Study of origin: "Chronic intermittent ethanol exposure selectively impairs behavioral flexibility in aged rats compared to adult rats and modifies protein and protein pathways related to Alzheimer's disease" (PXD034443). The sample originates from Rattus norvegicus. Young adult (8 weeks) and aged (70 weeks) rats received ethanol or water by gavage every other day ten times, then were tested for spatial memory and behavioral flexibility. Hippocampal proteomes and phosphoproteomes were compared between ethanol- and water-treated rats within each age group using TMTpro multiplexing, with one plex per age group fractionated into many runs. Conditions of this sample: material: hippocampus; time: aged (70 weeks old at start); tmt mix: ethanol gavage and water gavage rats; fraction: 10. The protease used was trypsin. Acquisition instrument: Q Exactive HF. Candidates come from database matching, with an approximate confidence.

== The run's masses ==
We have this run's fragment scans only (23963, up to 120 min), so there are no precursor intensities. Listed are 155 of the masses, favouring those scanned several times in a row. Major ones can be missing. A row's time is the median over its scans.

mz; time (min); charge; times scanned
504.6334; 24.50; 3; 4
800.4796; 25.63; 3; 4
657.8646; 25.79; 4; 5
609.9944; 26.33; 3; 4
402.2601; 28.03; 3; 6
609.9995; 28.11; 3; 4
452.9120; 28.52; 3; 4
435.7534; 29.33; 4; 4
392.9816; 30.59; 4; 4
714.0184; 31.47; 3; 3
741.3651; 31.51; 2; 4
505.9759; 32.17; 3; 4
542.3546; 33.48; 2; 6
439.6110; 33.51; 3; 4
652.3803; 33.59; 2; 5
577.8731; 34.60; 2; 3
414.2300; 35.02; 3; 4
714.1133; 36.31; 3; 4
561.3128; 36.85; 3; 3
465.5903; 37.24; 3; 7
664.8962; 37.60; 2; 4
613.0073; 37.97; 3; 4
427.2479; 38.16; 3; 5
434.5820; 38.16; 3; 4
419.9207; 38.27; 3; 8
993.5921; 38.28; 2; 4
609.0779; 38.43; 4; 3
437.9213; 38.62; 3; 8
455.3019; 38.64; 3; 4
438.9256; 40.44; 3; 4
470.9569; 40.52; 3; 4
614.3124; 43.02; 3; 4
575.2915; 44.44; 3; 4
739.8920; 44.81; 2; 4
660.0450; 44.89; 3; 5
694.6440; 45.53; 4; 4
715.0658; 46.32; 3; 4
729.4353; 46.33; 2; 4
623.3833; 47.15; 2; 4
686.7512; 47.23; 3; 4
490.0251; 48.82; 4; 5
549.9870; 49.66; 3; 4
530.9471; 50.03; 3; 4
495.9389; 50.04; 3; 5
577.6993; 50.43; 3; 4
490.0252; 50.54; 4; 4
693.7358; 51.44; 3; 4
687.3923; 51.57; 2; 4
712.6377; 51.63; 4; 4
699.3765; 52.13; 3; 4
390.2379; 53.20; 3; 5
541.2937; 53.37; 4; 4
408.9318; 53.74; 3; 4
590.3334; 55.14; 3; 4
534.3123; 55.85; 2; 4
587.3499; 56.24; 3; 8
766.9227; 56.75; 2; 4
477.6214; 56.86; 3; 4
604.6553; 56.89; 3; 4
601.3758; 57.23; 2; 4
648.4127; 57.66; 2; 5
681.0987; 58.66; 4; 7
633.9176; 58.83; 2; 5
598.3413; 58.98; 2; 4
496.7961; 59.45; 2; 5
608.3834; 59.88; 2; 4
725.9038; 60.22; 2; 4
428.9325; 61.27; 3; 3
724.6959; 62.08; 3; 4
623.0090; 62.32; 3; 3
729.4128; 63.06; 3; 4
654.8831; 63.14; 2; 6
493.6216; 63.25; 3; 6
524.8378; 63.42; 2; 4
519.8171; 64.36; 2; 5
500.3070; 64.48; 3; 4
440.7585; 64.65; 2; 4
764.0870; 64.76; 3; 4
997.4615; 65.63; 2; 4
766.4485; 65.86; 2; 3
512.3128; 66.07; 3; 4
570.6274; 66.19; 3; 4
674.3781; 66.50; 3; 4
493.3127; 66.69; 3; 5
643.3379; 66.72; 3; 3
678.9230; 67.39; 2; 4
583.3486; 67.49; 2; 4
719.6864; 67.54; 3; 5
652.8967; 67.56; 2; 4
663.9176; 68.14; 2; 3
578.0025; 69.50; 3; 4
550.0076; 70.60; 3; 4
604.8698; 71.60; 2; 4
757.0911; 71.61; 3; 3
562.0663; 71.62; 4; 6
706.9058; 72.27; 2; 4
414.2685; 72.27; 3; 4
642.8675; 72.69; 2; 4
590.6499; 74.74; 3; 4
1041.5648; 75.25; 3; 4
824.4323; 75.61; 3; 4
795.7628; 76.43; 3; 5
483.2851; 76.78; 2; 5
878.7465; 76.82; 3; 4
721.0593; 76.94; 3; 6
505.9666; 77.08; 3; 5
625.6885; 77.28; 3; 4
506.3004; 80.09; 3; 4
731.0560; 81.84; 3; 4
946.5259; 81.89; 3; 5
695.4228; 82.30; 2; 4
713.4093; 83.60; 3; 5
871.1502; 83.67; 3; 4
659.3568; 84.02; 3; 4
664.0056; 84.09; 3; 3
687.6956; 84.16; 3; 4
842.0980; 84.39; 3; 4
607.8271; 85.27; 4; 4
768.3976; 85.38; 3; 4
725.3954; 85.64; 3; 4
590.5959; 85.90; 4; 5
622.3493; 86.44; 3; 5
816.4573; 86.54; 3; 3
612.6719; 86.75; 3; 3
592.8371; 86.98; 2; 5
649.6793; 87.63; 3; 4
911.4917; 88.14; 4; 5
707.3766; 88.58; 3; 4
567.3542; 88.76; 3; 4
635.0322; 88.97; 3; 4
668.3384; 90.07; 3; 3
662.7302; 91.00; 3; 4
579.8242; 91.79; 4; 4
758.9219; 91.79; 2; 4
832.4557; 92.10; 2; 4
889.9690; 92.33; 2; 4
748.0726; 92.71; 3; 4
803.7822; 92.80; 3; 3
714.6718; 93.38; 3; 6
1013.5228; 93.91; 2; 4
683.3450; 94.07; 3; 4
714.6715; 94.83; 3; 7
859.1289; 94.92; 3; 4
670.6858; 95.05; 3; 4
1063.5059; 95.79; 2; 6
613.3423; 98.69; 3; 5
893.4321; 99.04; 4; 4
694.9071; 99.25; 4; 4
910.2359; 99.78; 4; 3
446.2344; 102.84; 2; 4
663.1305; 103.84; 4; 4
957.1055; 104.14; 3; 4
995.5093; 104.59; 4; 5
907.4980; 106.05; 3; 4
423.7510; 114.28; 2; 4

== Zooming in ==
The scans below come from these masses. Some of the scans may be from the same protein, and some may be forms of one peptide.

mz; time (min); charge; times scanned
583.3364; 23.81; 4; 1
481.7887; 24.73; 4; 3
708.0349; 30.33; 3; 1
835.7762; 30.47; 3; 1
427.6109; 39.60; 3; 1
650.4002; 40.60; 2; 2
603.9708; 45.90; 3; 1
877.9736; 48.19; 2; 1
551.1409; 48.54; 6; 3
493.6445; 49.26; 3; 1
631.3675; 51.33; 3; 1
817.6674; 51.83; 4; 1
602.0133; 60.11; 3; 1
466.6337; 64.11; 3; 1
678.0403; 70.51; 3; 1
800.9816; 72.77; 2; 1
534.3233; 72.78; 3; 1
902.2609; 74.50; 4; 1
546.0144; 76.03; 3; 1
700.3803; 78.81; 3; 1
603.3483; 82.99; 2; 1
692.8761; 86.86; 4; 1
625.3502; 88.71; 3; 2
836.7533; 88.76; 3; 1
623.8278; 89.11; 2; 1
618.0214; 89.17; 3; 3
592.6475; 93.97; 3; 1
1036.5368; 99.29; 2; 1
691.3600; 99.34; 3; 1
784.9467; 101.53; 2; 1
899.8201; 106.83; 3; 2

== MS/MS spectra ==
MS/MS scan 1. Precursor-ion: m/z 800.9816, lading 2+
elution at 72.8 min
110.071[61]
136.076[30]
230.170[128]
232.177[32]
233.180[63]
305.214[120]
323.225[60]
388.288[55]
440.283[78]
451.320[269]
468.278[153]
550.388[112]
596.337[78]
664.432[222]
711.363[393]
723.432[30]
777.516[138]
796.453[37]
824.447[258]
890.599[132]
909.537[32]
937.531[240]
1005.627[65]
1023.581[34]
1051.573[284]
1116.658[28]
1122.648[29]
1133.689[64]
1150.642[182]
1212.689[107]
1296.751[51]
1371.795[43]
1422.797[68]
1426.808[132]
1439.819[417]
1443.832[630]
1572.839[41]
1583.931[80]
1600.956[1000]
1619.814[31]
Proposed peptides:
* [+304.2071]-YQDLLNVK[+304.2071], probability 99%
Annotation: 1600.956 -> precursor, 711.363 -> b3, 1051.573 -> b6, 451.320 -> y1, 824.447 -> b4, 937.531 -> b5, 664.432 -> y3, 1150.642 -> b7, 468.278 -> b1, 777.516 -> y4, 890.599 -> y5, 305.214 -> tag ion, 550.388 -> y2, 440.283 -> a1, 596.337 -> b2, 1005.627 -> y6, 1133.689 -> y7, 796.453 -> a4, 1023.581 -> a6, 909.537 -> a5, 136.076 -> immonium Y, 1122.648 -> a7, 1116.658 -> y7-17

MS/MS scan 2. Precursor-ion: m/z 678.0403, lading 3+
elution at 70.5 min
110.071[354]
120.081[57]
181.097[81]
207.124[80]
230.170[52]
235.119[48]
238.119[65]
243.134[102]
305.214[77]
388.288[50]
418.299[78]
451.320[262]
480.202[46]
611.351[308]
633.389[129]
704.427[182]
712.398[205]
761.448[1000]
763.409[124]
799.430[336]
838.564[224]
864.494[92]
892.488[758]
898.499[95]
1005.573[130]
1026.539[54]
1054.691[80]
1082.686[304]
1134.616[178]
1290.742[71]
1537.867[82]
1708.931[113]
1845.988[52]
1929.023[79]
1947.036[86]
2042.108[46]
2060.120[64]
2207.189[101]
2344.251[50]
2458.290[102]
Proposed peptides:
* [+304.2071]-LTNAGMLEVSTC[+57.0215]K[+304.2071], probability 99%
Annotation: 761.448 -> b5, 892.488 -> b6, 799.430 -> y4, 611.351 -> y2, 451.320 -> y1, 712.398 -> y3, 704.427 -> b4, 1134.616 -> b8, 1005.573 -> b7, 633.389 -> b3, 243.134 -> int. LE, 898.499 -> y5, 864.494 -> a6, 418.299 -> b1, 305.214 -> tag ion

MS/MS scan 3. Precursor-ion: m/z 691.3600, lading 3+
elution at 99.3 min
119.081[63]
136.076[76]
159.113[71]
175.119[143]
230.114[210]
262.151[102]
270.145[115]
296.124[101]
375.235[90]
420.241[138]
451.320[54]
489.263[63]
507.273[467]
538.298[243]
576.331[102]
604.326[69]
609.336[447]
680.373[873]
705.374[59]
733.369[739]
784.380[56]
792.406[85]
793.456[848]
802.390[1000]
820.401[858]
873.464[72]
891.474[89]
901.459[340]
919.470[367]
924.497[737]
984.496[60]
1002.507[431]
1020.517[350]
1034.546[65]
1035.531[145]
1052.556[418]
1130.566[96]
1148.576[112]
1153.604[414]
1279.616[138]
Proposed peptides:
* [+304.2071]-DSPESVTQMLAAYLSR, probability 99%
Annotation: 802.390 -> b5-18, 680.373 -> y6, 820.401 -> b5, 793.456 -> y7, 733.369 -> b4, 924.497 -> y8, 507.273 -> b2, 609.336 -> y5, 1002.507 -> b7-18, 1052.556 -> y9, 1153.604 -> y10, 919.470 -> b6, 1020.517 -> b7, 901.459 -> b6-18, 538.298 -> y4, 230.114 -> int. TQ, 1035.531 -> y9-17, 175.119 -> y1, 420.241 -> b1, 1279.616 -> b9, 1148.576 -> b8, 262.151 -> y2, 576.331 -> a3, 1130.566 -> b8-18, 375.235 -> y3, 891.474 -> a6, 792.406 -> a5, 136.076 -> immonium Y, 604.326 -> b3, 1034.546 -> y9-18, 489.263 -> b2-18, 705.374 -> a4

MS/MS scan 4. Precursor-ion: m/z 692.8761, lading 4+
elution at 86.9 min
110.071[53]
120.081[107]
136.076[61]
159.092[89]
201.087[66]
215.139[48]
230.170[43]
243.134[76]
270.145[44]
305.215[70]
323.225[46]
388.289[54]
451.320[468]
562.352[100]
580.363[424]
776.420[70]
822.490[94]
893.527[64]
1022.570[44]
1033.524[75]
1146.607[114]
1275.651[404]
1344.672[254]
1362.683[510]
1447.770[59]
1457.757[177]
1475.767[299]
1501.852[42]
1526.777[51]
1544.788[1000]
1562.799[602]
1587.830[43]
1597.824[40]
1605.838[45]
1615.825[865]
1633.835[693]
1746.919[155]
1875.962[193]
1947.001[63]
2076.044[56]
Proposed peptides:
* [+304.2071]-RAEDQELESLSAIEAELEK[+304.2071], probability 99%
Annotation: 1544.788 -> b11-18, 1615.825 -> b12-18, 1633.835 -> b12, 1562.799 -> b11, 1362.683 -> b9, 451.320 -> y1, 580.363 -> y2, 1275.651 -> b8, 1475.767 -> b10, 1344.672 -> b9-18, 1875.962 -> b14, 1457.757 -> b10-18, 1746.919 -> b13, 1146.607 -> b7, 562.352 -> y2-18, 822.490 -> y4, 243.134 -> int. EL, 1033.524 -> b6, 305.215 -> tag ion, 776.420 -> b4, 201.087 -> int. AE, 893.527 -> y5, 1947.001 -> b15, 1447.770 -> a10, 2076.044 -> b16, 215.139 -> int. EL-28, 1605.838 -> a12, 1022.570 -> y6

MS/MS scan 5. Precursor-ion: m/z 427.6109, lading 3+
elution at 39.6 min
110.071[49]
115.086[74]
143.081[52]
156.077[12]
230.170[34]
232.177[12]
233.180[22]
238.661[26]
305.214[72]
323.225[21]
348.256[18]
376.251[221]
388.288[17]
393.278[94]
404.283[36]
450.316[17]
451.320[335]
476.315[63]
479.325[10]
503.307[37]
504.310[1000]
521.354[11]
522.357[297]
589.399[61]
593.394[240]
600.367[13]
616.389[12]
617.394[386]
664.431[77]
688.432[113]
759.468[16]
Proposed peptides:
* [+304.2071]-AQIAAAK[+304.2071], probability 99%
Annotation: 504.310 -> b2, 617.394 -> b3, 451.320 -> y1, 522.357 -> y2, 593.394 -> y3, 376.251 -> b1, 688.432 -> b4, 664.431 -> y4, 115.086 -> int. AA-28, 305.214 -> tag ion, 476.315 -> a2, 589.399 -> a3, 143.081 -> int. AA, 348.256 -> a1, 759.468 -> b5, 600.367 -> b3-17

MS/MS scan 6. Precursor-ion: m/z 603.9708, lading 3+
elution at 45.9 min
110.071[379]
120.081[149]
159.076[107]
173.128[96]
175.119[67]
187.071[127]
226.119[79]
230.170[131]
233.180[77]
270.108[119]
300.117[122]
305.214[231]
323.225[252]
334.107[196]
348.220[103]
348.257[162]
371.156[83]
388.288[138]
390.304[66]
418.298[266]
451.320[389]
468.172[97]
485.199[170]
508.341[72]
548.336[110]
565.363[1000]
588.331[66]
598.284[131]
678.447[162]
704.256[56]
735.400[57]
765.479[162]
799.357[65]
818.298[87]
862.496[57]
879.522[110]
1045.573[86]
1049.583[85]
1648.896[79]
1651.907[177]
Proposed peptides:
* DAM[+15.9949]PSDANLNSINK[+304.2071], probability 98%
Annotation: 565.363 -> y2, 451.320 -> y1, 305.214 -> tag ion, 334.107 -> b3, 485.199 -> int. PSDAN, 678.447 -> y3, 765.479 -> y4, 598.284 -> int. PSDANL, 187.071 -> b2, 300.117 -> int. PSD, 270.108 -> b3-64, 879.522 -> y5, 548.336 -> y2-17, 159.076 -> a2, 818.298 -> b8, 371.156 -> int. PSDA, 862.496 -> y5-17, 704.256 -> b7

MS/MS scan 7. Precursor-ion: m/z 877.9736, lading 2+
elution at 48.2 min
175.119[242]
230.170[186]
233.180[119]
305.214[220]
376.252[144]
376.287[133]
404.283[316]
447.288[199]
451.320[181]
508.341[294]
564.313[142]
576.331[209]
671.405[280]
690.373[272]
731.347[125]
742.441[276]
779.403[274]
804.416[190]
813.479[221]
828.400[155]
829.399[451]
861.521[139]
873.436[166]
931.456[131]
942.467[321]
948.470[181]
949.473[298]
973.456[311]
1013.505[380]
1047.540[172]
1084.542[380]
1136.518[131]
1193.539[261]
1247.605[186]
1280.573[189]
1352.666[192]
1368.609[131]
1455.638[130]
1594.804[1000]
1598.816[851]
Proposed peptides:
* [+304.2071]-VC[+57.0215]SQYAAYGK[+304.2071], probability 99%
Annotation: 1013.505 -> b6, 1084.542 -> b7, 942.467 -> b5, 404.283 -> b1, 508.341 -> y2, 671.405 -> y3, 742.441 -> y4, 779.403 -> b4, 813.479 -> y5, 305.214 -> tag ion, 1247.605 -> b8, 451.320 -> y1, 564.313 -> b2, 376.287 -> a1
Looks chimeric with: [+304.2071]-AAENNSGVESSSGYGSPGPTWDR [z=3] - 175.119 -> y1, 447.288 -> b2, 576.331 -> b3, 690.373 -> b4, 731.347 -> y6, 804.416 -> b5, 828.400 -> y7, 948.470 -> b7, 1047.540 -> b8

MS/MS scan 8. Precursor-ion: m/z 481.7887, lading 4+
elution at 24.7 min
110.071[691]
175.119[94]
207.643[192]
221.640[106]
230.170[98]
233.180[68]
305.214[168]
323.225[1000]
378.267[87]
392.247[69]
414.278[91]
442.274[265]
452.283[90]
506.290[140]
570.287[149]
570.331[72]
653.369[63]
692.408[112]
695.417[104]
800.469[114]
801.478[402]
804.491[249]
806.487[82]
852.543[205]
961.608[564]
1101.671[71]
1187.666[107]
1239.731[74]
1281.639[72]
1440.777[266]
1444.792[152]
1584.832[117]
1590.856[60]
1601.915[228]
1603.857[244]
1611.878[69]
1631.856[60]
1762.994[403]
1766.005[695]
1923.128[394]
Proposed peptides: unassigned

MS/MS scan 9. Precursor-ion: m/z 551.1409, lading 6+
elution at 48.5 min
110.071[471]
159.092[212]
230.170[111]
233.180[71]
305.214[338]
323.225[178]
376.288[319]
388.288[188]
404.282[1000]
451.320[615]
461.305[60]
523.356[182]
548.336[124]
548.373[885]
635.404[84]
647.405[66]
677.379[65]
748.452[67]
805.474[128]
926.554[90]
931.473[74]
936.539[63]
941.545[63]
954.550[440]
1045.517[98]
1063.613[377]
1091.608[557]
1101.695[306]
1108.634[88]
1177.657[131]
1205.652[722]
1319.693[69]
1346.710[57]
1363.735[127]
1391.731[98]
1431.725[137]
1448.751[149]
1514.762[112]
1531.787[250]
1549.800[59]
Proposed peptides: no confident match

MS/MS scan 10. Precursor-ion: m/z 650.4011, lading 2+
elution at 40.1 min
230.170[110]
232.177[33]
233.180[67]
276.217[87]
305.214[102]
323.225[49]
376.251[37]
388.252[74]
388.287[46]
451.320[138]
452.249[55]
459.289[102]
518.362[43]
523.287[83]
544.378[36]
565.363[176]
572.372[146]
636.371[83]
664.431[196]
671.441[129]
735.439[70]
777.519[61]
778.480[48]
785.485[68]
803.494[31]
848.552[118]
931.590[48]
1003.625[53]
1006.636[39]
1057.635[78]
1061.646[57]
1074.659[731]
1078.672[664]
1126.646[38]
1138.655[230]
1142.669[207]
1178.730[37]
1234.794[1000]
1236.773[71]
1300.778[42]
Proposed peptides: no confident match

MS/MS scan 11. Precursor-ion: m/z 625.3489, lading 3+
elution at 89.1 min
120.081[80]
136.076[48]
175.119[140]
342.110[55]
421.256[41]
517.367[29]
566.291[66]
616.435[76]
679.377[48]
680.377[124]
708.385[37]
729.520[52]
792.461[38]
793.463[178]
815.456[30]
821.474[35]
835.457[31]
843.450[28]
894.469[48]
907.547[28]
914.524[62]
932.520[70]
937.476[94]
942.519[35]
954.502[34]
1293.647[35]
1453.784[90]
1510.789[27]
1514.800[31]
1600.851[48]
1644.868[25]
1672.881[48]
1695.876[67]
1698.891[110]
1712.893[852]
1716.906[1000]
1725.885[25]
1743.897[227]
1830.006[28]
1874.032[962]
Proposed peptides: unidentified

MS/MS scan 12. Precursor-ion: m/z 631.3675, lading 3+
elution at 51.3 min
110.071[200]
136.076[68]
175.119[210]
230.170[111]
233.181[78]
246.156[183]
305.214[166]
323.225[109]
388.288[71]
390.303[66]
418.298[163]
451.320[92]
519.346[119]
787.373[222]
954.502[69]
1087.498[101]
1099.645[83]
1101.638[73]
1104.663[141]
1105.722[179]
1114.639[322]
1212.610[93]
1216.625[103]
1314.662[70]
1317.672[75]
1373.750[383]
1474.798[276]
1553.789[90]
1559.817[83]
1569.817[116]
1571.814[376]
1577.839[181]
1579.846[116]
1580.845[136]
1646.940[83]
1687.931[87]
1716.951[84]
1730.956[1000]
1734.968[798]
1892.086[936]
Proposed peptides:
* [+304.2071]-ITPGK[+304.2071]PWEEAR, probability 99%
Annotation: 1892.086 -> precursor, 1373.750 -> y9, 1474.798 -> y10, 787.373 -> y6, 175.119 -> y1, 246.156 -> y2, 1105.722 -> b5, 305.214 -> tag ion, 418.298 -> b1, 519.346 -> b2, 1646.940 -> b9, 390.303 -> a1

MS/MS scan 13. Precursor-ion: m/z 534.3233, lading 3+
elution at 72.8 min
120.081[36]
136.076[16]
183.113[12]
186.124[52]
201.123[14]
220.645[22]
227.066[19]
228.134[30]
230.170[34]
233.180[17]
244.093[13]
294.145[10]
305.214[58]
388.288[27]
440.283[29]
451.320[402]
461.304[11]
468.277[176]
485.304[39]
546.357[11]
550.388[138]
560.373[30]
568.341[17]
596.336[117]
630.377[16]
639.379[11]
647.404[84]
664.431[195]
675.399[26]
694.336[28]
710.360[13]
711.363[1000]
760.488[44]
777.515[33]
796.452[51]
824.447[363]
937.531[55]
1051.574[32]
Same neutral mass as scan 1, in a different charge state and at about the same time. Recurring here: that scan's b3, b4, b5, b6, y1, y2, y3 and y4.
Proposed peptides:
* [+304.2071]-YQDLLNVK[+304.2071], probability 99%
Annotation: 711.363 -> b3, 451.320 -> y1, 824.447 -> b4, 664.431 -> y3, 468.277 -> b1, 550.388 -> y2, 596.336 -> b2, 647.404 -> y3-17, 305.214 -> tag ion, 937.531 -> b5, 796.452 -> a4, 760.488 -> y4-17, 777.515 -> y4, 1051.574 -> b6, 228.134 -> int. LN, 440.283 -> a1, 694.336 -> b3-17, 568.341 -> a2, 136.076 -> immonium Y, 244.093 -> int. QD

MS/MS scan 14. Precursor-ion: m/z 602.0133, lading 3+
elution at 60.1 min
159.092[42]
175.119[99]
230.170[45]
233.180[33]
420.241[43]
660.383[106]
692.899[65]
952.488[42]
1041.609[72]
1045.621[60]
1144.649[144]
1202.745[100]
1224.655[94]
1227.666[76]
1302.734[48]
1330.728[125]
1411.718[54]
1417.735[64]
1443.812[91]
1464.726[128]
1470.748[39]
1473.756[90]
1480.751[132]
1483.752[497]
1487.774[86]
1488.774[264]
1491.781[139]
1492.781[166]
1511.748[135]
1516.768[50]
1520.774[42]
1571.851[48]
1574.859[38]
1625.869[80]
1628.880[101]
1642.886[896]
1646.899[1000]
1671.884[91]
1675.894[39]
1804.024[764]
Proposed peptides:
* [+304.2071]-DK[+304.2071]YEWLVSR, probability 90%
Annotation: 1804.024 -> precursor, 1144.649 -> b4, 1330.728 -> b5, 660.383 -> y5, 175.119 -> y1, 1443.812 -> b6, 692.899 -> y8^2, 1302.734 -> a5, 420.241 -> b1, 159.092 -> immonium W, 952.488 -> y7

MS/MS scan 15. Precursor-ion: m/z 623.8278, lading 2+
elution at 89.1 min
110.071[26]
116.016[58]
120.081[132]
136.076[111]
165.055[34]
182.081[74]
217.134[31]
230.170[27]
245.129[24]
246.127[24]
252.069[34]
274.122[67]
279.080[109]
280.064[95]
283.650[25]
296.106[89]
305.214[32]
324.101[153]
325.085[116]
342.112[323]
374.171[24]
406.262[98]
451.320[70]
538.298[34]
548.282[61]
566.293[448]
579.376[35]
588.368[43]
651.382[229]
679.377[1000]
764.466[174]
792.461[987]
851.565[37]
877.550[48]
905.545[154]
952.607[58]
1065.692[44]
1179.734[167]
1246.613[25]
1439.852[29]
Proposed peptides:
* [+304.2071]-TC[+57.0215]LLIC[+57.0215]Y, probability 99%
Annotation: 679.377 -> b3, 792.461 -> b4, 566.293 -> b2, 342.112 -> y2, 651.382 -> a3, 764.466 -> a4, 905.545 -> b5, 324.101 -> y2-18, 136.076 -> immonium Y, 406.262 -> b1, 182.081 -> y1, 274.122 -> int. C[+57.0215]L, 548.282 -> b2-18, 877.550 -> a5, 538.298 -> a2, 305.214 -> tag ion, 246.127 -> int. C[+57.0215]L-28

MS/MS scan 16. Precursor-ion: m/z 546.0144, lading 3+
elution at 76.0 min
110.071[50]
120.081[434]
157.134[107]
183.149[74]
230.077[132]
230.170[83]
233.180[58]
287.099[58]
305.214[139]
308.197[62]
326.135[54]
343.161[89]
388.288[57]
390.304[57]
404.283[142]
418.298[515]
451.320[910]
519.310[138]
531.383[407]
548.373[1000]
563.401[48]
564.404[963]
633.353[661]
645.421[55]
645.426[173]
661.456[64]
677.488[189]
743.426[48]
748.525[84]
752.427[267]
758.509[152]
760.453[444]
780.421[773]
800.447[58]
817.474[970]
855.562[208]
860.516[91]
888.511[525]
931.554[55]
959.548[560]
Proposed peptides:
* [+304.2071]-IINDGAAILK[+304.2071], probability 99%
Annotation: 817.474 -> b5, 564.404 -> y2, 451.320 -> y1, 959.548 -> b7, 888.511 -> b6, 418.298 -> b1, 760.453 -> b4, 531.383 -> b2, 677.488 -> y3, 645.426 -> b3, 305.214 -> tag ion, 230.077 -> int. ND, 860.516 -> a6, 343.161 -> int. IND, 748.525 -> y4, 800.447 -> b5-17, 287.099 -> int. NDG, 390.304 -> a1, 931.554 -> a7, 743.426 -> b4-17

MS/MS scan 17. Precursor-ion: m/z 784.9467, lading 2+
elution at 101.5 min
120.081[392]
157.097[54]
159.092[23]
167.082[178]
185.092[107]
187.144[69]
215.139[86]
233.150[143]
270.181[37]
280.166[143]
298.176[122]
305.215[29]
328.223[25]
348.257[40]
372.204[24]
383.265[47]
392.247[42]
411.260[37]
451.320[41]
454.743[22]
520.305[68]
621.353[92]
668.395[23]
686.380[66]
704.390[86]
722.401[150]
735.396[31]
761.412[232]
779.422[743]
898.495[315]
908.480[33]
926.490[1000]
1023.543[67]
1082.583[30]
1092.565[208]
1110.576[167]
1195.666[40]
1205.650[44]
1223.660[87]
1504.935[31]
Proposed peptides:
* [+304.2071]-SQTTGFPSLITI, probability 99%
Annotation: 926.490 -> b6, 779.422 -> b5, 120.081 -> immonium F, 898.495 -> a6, 761.412 -> b5-18, 1092.565 -> b8-18, 167.082 -> int. PS-18, 1110.576 -> b8, 722.401 -> b4, 233.150 -> y2, 280.166 -> int. PSL-18, 298.176 -> int. PSL, 185.092 -> int. PS, 621.353 -> b3, 1223.660 -> b9, 215.139 -> y2-18, 704.390 -> b4-18, 520.305 -> b2, 1023.543 -> b7, 157.097 -> int. PS-28, 1205.650 -> b9-18, 392.247 -> b1, 1195.666 -> a9, 411.260 -> int. PSLI, 908.480 -> b6-18, 1082.583 -> a8, 305.215 -> tag ion, 328.223 -> y3-18

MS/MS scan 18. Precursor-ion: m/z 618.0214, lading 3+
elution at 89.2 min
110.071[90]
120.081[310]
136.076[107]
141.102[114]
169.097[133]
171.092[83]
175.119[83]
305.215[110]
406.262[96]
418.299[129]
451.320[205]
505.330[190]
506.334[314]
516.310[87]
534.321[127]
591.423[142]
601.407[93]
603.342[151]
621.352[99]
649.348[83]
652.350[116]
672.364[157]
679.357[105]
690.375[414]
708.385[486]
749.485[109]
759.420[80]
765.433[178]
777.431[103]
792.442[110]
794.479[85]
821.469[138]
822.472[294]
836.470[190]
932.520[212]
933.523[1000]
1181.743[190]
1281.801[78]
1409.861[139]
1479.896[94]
Proposed peptides:
* [+304.2071]-TQSSLVPALTEFVR, probability 99%
Annotation: 708.385 -> b4, 690.375 -> b4-18, 120.081 -> immonium F, 932.520 -> y8, 603.342 -> b3-18, 821.469 -> b5, 534.321 -> b2, 305.215 -> tag ion, 621.352 -> b3, 406.262 -> b1, 516.310 -> b2-18, 175.119 -> y1

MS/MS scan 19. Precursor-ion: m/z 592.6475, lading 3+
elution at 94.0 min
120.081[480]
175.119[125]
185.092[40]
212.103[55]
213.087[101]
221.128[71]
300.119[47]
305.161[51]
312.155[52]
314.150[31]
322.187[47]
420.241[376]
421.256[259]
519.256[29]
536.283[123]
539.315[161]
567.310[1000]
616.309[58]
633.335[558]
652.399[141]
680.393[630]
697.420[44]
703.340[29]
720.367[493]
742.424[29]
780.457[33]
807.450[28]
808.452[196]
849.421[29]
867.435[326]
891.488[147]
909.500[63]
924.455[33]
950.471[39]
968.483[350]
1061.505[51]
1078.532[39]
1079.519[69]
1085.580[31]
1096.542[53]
Proposed peptides:
* [+304.2071]-DFLQTFSPDVFR, probability 99%
Annotation: 567.310 -> b2, 680.393 -> b3, 633.335 -> y5, 720.367 -> y6, 120.081 -> immonium F, 420.241 -> b1, 968.483 -> y8, 867.435 -> y7, 421.256 -> y3, 808.452 -> b4, 539.315 -> a2, 891.488 -> b5-18, 652.399 -> a3, 175.119 -> y1, 536.283 -> y4, 213.087 -> int. PD, 1079.519 -> y9-17, 909.500 -> b5, 616.309 -> y5-17, 1096.542 -> y9, 312.155 -> int. PDV, 305.161 -> y2-17, 322.187 -> y2, 300.119 -> int. SPD, 185.092 -> int. SP, 950.471 -> y8-18, 1078.532 -> y9-18, 780.457 -> a4, 703.340 -> y6-17, 849.421 -> y7-18, 519.256 -> y4-17

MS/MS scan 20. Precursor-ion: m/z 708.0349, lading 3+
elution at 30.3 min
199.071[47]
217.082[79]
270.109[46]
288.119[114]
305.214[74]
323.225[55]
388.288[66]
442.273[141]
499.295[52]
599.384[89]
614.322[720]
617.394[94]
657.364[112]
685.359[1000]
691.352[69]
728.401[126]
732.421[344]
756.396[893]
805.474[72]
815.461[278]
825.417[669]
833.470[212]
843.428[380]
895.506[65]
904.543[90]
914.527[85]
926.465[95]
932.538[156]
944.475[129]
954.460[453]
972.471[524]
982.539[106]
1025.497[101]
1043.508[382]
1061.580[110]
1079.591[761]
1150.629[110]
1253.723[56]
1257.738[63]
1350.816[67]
Proposed peptides:
* [+304.2071]-HGDAASEAPSK[+304.2071]DTVE, probability 99%
Annotation: 685.359 -> b4, 756.396 -> b5, 1079.591 -> y7, 614.322 -> b3, 825.417 -> b6-18, 972.471 -> b7, 954.460 -> b7-18, 1043.508 -> b8, 843.428 -> b6, 732.421 -> int. PSK[+304.2071]D, 833.470 -> int. PSK[+304.2071]DT, 932.538 -> int. PSK[+304.2071]DTV, 442.273 -> b1, 944.475 -> a7, 728.401 -> a5, 288.119 -> int. ASE, 657.364 -> a4, 1150.629 -> y8, 1061.580 -> y7-18, 982.539 -> y6, 1025.497 -> b8-18, 617.394 -> int. PSK[+304.2071], 599.384 -> int. PSK[+304.2071]-18, 217.082 -> int. SE, 305.214 -> tag ion, 895.506 -> y5, 499.295 -> b2, 199.071 -> int. SE-18, 270.109 -> int. ASE-18

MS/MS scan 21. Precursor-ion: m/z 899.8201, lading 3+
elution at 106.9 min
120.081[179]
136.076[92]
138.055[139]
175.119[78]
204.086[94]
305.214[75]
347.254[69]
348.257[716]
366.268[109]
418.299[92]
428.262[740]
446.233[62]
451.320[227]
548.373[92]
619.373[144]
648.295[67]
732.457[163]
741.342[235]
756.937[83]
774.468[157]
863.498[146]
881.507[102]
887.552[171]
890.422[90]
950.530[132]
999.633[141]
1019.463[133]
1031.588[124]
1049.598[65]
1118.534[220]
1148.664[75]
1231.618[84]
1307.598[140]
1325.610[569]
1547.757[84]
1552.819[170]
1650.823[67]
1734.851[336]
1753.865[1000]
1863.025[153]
Proposed peptides:
* [+304.2071]-LDQILLNGNNITMLVPGGEGPEV, probability 60%
Annotation: 741.342 -> y8, 887.552 -> b5, 774.468 -> b4, 418.299 -> b1, 305.214 -> tag ion

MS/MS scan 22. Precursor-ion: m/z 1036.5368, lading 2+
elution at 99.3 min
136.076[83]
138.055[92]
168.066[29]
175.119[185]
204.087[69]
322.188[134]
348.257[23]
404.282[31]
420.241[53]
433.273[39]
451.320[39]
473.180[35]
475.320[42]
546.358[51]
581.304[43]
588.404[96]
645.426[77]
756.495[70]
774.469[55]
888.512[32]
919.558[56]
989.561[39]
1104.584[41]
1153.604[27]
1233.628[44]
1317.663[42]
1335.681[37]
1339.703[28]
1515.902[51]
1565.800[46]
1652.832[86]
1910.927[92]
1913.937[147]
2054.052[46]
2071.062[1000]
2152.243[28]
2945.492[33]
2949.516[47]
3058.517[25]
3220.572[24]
The same neutral mass as scan 3, at another charge and at about the same time. Recurring here: that scan's b1, y1 and y10.
Proposed peptides:
* [+304.2071]-DSPESVTQMLAAYLSR, probability 90%
Annotation: 175.119 -> y1, 1652.832 -> y15, 136.076 -> immonium Y, 420.241 -> b1, 1565.800 -> y14, 1339.703 -> y12, 1153.604 -> y10

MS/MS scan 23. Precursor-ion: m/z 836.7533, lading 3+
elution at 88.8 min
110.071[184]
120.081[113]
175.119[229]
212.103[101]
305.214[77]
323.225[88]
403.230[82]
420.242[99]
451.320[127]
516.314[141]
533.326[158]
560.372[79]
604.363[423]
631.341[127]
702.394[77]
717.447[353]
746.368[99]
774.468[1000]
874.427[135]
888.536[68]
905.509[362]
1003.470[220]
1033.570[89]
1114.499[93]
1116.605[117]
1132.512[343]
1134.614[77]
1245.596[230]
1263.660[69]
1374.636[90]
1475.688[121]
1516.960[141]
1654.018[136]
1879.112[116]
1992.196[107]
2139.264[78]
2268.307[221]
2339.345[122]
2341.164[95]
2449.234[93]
Proposed peptides:
* [+304.2071]-DIALGMQTEIEEQDDILDR, probability 99%
Annotation: 774.468 -> b5, 604.363 -> b3, 905.509 -> b6, 717.447 -> b4, 1132.512 -> y9, 1245.596 -> y10, 175.119 -> y1, 1003.470 -> y8, 533.326 -> b2, 516.314 -> y4, 874.427 -> y7, 631.341 -> y5, 1475.688 -> y12, 1116.605 -> b8-18, 746.368 -> y6, 420.242 -> b1, 1114.499 -> y9-18, 1374.636 -> y11, 1033.570 -> b7, 403.230 -> y3, 305.214 -> tag ion, 1134.614 -> b8, 1263.660 -> b9

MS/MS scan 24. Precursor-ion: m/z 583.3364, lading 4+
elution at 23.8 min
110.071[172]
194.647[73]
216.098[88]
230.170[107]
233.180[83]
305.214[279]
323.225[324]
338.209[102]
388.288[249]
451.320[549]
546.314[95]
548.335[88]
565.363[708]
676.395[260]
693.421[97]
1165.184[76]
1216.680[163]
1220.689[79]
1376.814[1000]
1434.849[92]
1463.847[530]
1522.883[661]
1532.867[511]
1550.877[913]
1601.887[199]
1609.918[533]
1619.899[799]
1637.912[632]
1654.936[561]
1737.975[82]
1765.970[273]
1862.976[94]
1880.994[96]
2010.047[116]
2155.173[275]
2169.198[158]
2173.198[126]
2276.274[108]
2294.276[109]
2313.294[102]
Proposed peptides:
* [+304.2071]-K[+304.2071]RPAAEDSSSQNK[+304.2071], probability 99%
Annotation: 1376.814 -> b7, 1550.877 -> b9, 1619.899 -> b10-18, 565.363 -> y2, 1522.883 -> a9, 1637.912 -> b10, 451.320 -> y1, 1609.918 -> a10, 1463.847 -> b8, 1532.867 -> b9-18, 305.214 -> tag ion, 1765.970 -> b11, 676.395 -> y3-17, 693.421 -> y3, 1862.976 -> b12-17, 548.335 -> y2-17, 216.098 -> int. SQ, 1737.975 -> a11

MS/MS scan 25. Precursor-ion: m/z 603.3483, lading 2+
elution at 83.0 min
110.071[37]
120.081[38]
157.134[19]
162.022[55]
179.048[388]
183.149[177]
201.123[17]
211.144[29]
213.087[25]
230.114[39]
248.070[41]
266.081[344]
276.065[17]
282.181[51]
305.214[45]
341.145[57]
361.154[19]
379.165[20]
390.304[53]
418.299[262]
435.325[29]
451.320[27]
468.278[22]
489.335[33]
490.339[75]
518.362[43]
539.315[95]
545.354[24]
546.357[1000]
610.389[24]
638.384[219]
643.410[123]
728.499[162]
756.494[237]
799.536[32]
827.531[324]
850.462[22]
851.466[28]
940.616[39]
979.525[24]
Proposed peptides:
* [+304.2071]-LQPIALSC[+57.0215], probability 99%
Annotation: 546.357 -> b2, 179.048 -> y1, 266.081 -> y2, 827.531 -> b5, 418.299 -> b1, 756.494 -> b4, 183.149 -> int. PI-28, 728.499 -> a4, 643.410 -> b3, 390.304 -> a1, 282.181 -> int. PIA, 305.214 -> tag ion, 518.362 -> a2, 248.070 -> y2-18, 940.616 -> b6, 799.536 -> a5, 211.144 -> int. PI, 379.165 -> y3, 361.154 -> y3-18, 201.123 -> int. LS

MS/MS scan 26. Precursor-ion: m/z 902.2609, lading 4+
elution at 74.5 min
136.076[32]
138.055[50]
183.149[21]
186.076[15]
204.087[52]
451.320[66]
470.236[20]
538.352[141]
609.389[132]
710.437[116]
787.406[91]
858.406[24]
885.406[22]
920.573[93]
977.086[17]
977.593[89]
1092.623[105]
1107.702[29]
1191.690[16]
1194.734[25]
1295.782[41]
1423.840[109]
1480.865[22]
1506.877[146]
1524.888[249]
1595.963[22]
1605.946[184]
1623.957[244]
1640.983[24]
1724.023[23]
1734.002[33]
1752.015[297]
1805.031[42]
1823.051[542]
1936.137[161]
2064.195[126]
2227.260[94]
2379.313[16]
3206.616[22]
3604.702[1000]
Proposed peptides:
* [+304.2071]-K[+304.2071]LQESTQTVQALQYSTVDGPLTASK[+304.2071], probability 99%
Annotation: 1823.051 -> b11, 1752.015 -> b10, 1524.888 -> b8, 1623.957 -> b9, 1605.946 -> b9-18, 1936.137 -> b12, 1506.877 -> b8-18, 538.352 -> y2, 609.389 -> y3, 2064.195 -> b13, 710.437 -> y4, 1423.840 -> b7, 1092.623 -> y8, 2227.260 -> b14, 920.573 -> y6, 977.593 -> y7, 451.320 -> y1, 1805.031 -> b11-18, 1295.782 -> b6, 1734.002 -> b10-18, 136.076 -> immonium Y, 1107.702 -> b4, 1194.734 -> b5, 1724.023 -> a10, 1595.963 -> a9, 1191.690 -> y9

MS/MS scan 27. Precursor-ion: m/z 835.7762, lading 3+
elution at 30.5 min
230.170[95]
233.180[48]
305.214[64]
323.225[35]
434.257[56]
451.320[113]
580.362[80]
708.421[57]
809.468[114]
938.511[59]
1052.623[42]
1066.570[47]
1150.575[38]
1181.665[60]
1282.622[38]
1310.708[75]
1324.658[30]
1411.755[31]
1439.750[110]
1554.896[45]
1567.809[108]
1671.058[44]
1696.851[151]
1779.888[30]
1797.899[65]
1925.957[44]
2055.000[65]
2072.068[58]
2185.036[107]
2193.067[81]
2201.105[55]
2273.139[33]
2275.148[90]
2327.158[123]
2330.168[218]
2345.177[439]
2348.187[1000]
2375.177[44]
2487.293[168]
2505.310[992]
Proposed peptides:
* [+304.2071]-EGK[+304.2071]EEEEQETQEK[+304.2071], probability 99%
Annotation: 2505.310 -> precursor, 1696.851 -> b9, 809.468 -> y4, 451.320 -> y1, 1439.750 -> b7, 1567.809 -> b8, 580.362 -> y2, 1310.708 -> b6, 1797.899 -> b10, 2055.000 -> b12, 305.214 -> tag ion, 1181.665 -> b5, 938.511 -> y5, 2072.068 -> y12, 708.421 -> y3, 434.257 -> b1, 1066.570 -> y6, 1925.957 -> b11, 1052.623 -> b4, 1411.755 -> a7, 1324.658 -> y8, 1779.888 -> b10-18

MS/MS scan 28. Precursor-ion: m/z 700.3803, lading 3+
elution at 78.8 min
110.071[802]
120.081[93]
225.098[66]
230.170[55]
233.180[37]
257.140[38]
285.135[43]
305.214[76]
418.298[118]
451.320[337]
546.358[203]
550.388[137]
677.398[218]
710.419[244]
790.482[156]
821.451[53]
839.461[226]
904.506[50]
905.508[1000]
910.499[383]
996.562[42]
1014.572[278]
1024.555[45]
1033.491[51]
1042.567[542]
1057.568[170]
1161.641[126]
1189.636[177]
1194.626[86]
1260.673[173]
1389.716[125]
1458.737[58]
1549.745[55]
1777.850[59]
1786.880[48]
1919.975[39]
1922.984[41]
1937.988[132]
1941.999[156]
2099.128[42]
Proposed peptides:
* [+304.2071]-LQMLDHFAEC[+57.0215]VK[+304.2071], probability 99%
Annotation: 905.508 -> b5, 110.071 -> immonium H, 1042.567 -> b6, 910.499 -> y5, 451.320 -> y1, 1014.572 -> a6, 710.419 -> y3, 839.461 -> y4, 677.398 -> b3, 546.358 -> b2, 1189.636 -> b7, 1260.673 -> b8, 1057.568 -> y6, 790.482 -> b4, 550.388 -> y2, 1161.641 -> a7, 1389.716 -> b9, 418.298 -> b1, 120.081 -> immonium F, 1194.626 -> y7, 305.214 -> tag ion, 1549.745 -> b10, 821.451 -> y4-18, 1024.555 -> b6-18, 285.135 -> int. HF, 2099.128 -> precursor, 257.140 -> int. HF-28

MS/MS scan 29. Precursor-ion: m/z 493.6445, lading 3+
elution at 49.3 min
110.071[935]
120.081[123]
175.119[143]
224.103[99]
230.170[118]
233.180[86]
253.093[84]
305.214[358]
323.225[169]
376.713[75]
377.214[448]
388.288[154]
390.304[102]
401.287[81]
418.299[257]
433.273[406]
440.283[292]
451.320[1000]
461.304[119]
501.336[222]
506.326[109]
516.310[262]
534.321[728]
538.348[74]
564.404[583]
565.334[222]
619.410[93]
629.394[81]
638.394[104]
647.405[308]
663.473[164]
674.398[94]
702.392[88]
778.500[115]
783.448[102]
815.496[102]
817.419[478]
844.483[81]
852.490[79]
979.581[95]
Proposed peptides:
* [+304.2071]-QTLQS[-18.0106]AIK[+304.2071], probability 85%
Annotation: 451.320 -> y1, 534.321 -> b2, 564.404 -> y2, 433.273 -> b1, 305.214 -> tag ion, 647.405 -> b3, 516.310 -> b2-18, 506.326 -> a2, 815.496 -> y5-17, 619.410 -> a3, 629.394 -> b3-18, 844.483 -> b5

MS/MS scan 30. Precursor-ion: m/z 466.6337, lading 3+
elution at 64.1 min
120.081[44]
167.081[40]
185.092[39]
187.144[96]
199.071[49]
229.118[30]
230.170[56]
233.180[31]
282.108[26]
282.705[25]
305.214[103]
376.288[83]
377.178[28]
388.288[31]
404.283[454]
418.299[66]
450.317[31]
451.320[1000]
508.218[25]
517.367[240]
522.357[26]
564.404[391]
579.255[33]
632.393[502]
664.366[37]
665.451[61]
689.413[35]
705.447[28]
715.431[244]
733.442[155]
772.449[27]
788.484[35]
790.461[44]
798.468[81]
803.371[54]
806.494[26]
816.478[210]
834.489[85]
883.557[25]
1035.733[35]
Proposed peptides:
* [+304.2071]-VLDTTLK[+304.2071], probability 99%
Annotation: 451.320 -> y1, 632.393 -> b3, 404.283 -> b1, 564.404 -> y2, 715.431 -> b4-18, 517.367 -> b2, 816.478 -> b5-18, 733.442 -> b4, 305.214 -> tag ion, 834.489 -> b5, 376.288 -> a1, 665.451 -> y3, 229.118 -> int. LD, 705.447 -> a4, 806.494 -> a5, 282.705 -> y2^2

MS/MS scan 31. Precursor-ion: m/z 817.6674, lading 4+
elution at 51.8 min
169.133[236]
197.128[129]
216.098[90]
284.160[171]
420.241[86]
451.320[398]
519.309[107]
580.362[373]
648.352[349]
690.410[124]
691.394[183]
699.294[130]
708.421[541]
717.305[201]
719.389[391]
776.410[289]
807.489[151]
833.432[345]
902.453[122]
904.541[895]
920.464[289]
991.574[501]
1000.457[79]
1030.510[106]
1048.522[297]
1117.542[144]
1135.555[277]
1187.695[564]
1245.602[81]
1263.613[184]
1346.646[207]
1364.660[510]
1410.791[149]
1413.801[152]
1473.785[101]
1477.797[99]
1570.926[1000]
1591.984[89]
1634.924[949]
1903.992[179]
Proposed peptides:
* [+304.2071]-DVEAGGSQSQTPGSTASSEPVSPVQEK[+304.2071], probability 99%
Annotation: 904.541 -> y5, 1187.695 -> y8, 708.421 -> y3, 1364.660 -> b11, 991.574 -> y6, 451.320 -> y1, 719.389 -> b4, 580.362 -> y2, 648.352 -> b3, 833.432 -> b6, 1048.522 -> b8, 776.410 -> b5, 920.464 -> b7, 1135.555 -> b9, 169.133 -> int. PV-28, 1346.646 -> b11-18, 1263.613 -> b10, 691.394 -> y3-17, 1903.992 -> y16, 284.160 -> int. PVS, 807.489 -> y4, 1117.542 -> b9-18, 197.128 -> int. PV, 690.410 -> y3-18, 902.453 -> b7-18, 519.309 -> b2, 1030.510 -> b8-18, 1473.785 -> y11-17, 216.098 -> int. SQ, 420.241 -> b1, 1245.602 -> b10-18

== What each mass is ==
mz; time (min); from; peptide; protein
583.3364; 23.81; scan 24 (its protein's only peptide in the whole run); [+304.2071]-K[+304.2071]RPAAEDSSSQNK[+304.2071]; Cdkn1b (rests on one peptide)
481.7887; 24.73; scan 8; unlabelled; -
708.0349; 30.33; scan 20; [+304.2071]-HGDAASEAPSK[+304.2071]DTVE; Chga
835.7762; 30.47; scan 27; [+304.2071]-EGK[+304.2071]EEEEQETQEK[+304.2071]; Nefm
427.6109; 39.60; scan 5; [+304.2071]-AQIAAAK[+304.2071]; Heatr5b
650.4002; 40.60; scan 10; unlabelled; -
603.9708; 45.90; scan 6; DAM[+15.9949]PSDANLNSINK[+304.2071]; Ppp3ca
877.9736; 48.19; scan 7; [+304.2071]-VC[+57.0215]SQYAAYGK[+304.2071]; Gc
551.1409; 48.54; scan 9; unlabelled; -
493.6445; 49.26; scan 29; [+304.2071]-QTLQS[-18.0106]AIK[+304.2071]; a variant or close relative of Ppp3ca
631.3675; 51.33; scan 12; [+304.2071]-ITPGK[+304.2071]PWEEAR; Arhgap35
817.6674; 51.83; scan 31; [+304.2071]-DVEAGGSQSQTPGSTASSEPVSPVQEK[+304.2071]; Arhgap32
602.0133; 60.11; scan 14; [+304.2071]-DK[+304.2071]YEWLVSR; Arhgap35
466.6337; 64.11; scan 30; [+304.2071]-VLDTTLK[+304.2071]; Gc
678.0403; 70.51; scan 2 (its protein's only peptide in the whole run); [+304.2071]-LTNAGMLEVSTC[+57.0215]K[+304.2071]; Stambpl1 (rests on one peptide)
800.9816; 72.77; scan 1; [+304.2071]-YQDLLNVK[+304.2071]; Nefm (or a close relative)
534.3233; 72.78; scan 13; [+304.2071]-YQDLLNVK[+304.2071]; Nefm (or a close relative)
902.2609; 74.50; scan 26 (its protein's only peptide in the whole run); [+304.2071]-K[+304.2071]LQESTQTVQALQYSTVDGPLTASK[+304.2071]; Cdc42bpa (rests on one peptide)
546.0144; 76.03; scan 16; [+304.2071]-IINDGAAILK[+304.2071]; a variant or close relative of Ppp3ca
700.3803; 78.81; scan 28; [+304.2071]-LQMLDHFAEC[+57.0215]VK[+304.2071]; Heatr5b
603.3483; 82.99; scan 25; [+304.2071]-LQPIALSC[+57.0215]; Ppid
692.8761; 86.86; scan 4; [+304.2071]-RAEDQELESLSAIEAELEK[+304.2071]; Chga
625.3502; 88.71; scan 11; unlabelled; -
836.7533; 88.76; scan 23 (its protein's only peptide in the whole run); [+304.2071]-DIALGMQTEIEEQDDILDR; Snap29 (rests on one peptide)
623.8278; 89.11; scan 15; [+304.2071]-TC[+57.0215]LLIC[+57.0215]Y; Rhog
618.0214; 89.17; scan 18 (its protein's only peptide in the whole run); [+304.2071]-TQSSLVPALTEFVR; Cuta (rests on one peptide)
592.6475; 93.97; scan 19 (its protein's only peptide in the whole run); [+304.2071]-DFLQTFSPDVFR; Cars2 (rests on one peptide)
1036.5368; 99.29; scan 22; [+304.2071]-DSPESVTQMLAAYLSR; Arhgap32
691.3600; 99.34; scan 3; [+304.2071]-DSPESVTQMLAAYLSR; Arhgap32
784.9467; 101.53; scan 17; [+304.2071]-SQTTGFPSLITI; Ppp3ca (or a close relative)
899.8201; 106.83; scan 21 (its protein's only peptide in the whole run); [+304.2071]-LDQILLNGNNITMLVPGGEGPEV (uncertain); Lsm5, if the peptide is right (rests on one peptide)

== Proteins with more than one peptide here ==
- Scans 1, 13 and 27: 2 peptides of Neurofilament medium polypeptide (Nefm, P12839). These scans cover residues 383-390 and 737-749 of its 846 residues. 1 of the peptides could also come from a close relative.
- Scans 3, 22 and 31: 2 peptides of Rho GTPase activating protein 32 (Arhgap32, A0ABK0LN08). These scans cover residues 231-246 and 860-886 of its 2112 residues.
- Scans 4 and 20: 2 peptides of Chromogranin-A (Chga, P10354). These scans cover residues 132-146 and 437-455 of its 466 residues.
- Scans 5 and 28: 2 peptides of HEAT repeat containing 5B (Heatr5b, A0ABK0LGW6). These scans cover residues 381-387 and 809-820 of its 2078 residues.
- Scans 6, 16, 17 and 29: 4 peptides of Protein phosphatase 3 catalytic subunit alpha (Ppp3ca, P63329) or of its close relatives.
- Scans 7 and 30: 2 peptides of Vitamin D-binding protein (Gc, P04276). These scans cover residues 219-228 and 364-370 of its 476 residues.
- Scans 12 and 14: 2 peptides of Rho GTPase-activating protein 35 (Arhgap35, P81128). These scans cover residues 275-283 and 446-456 of its 1499 residues.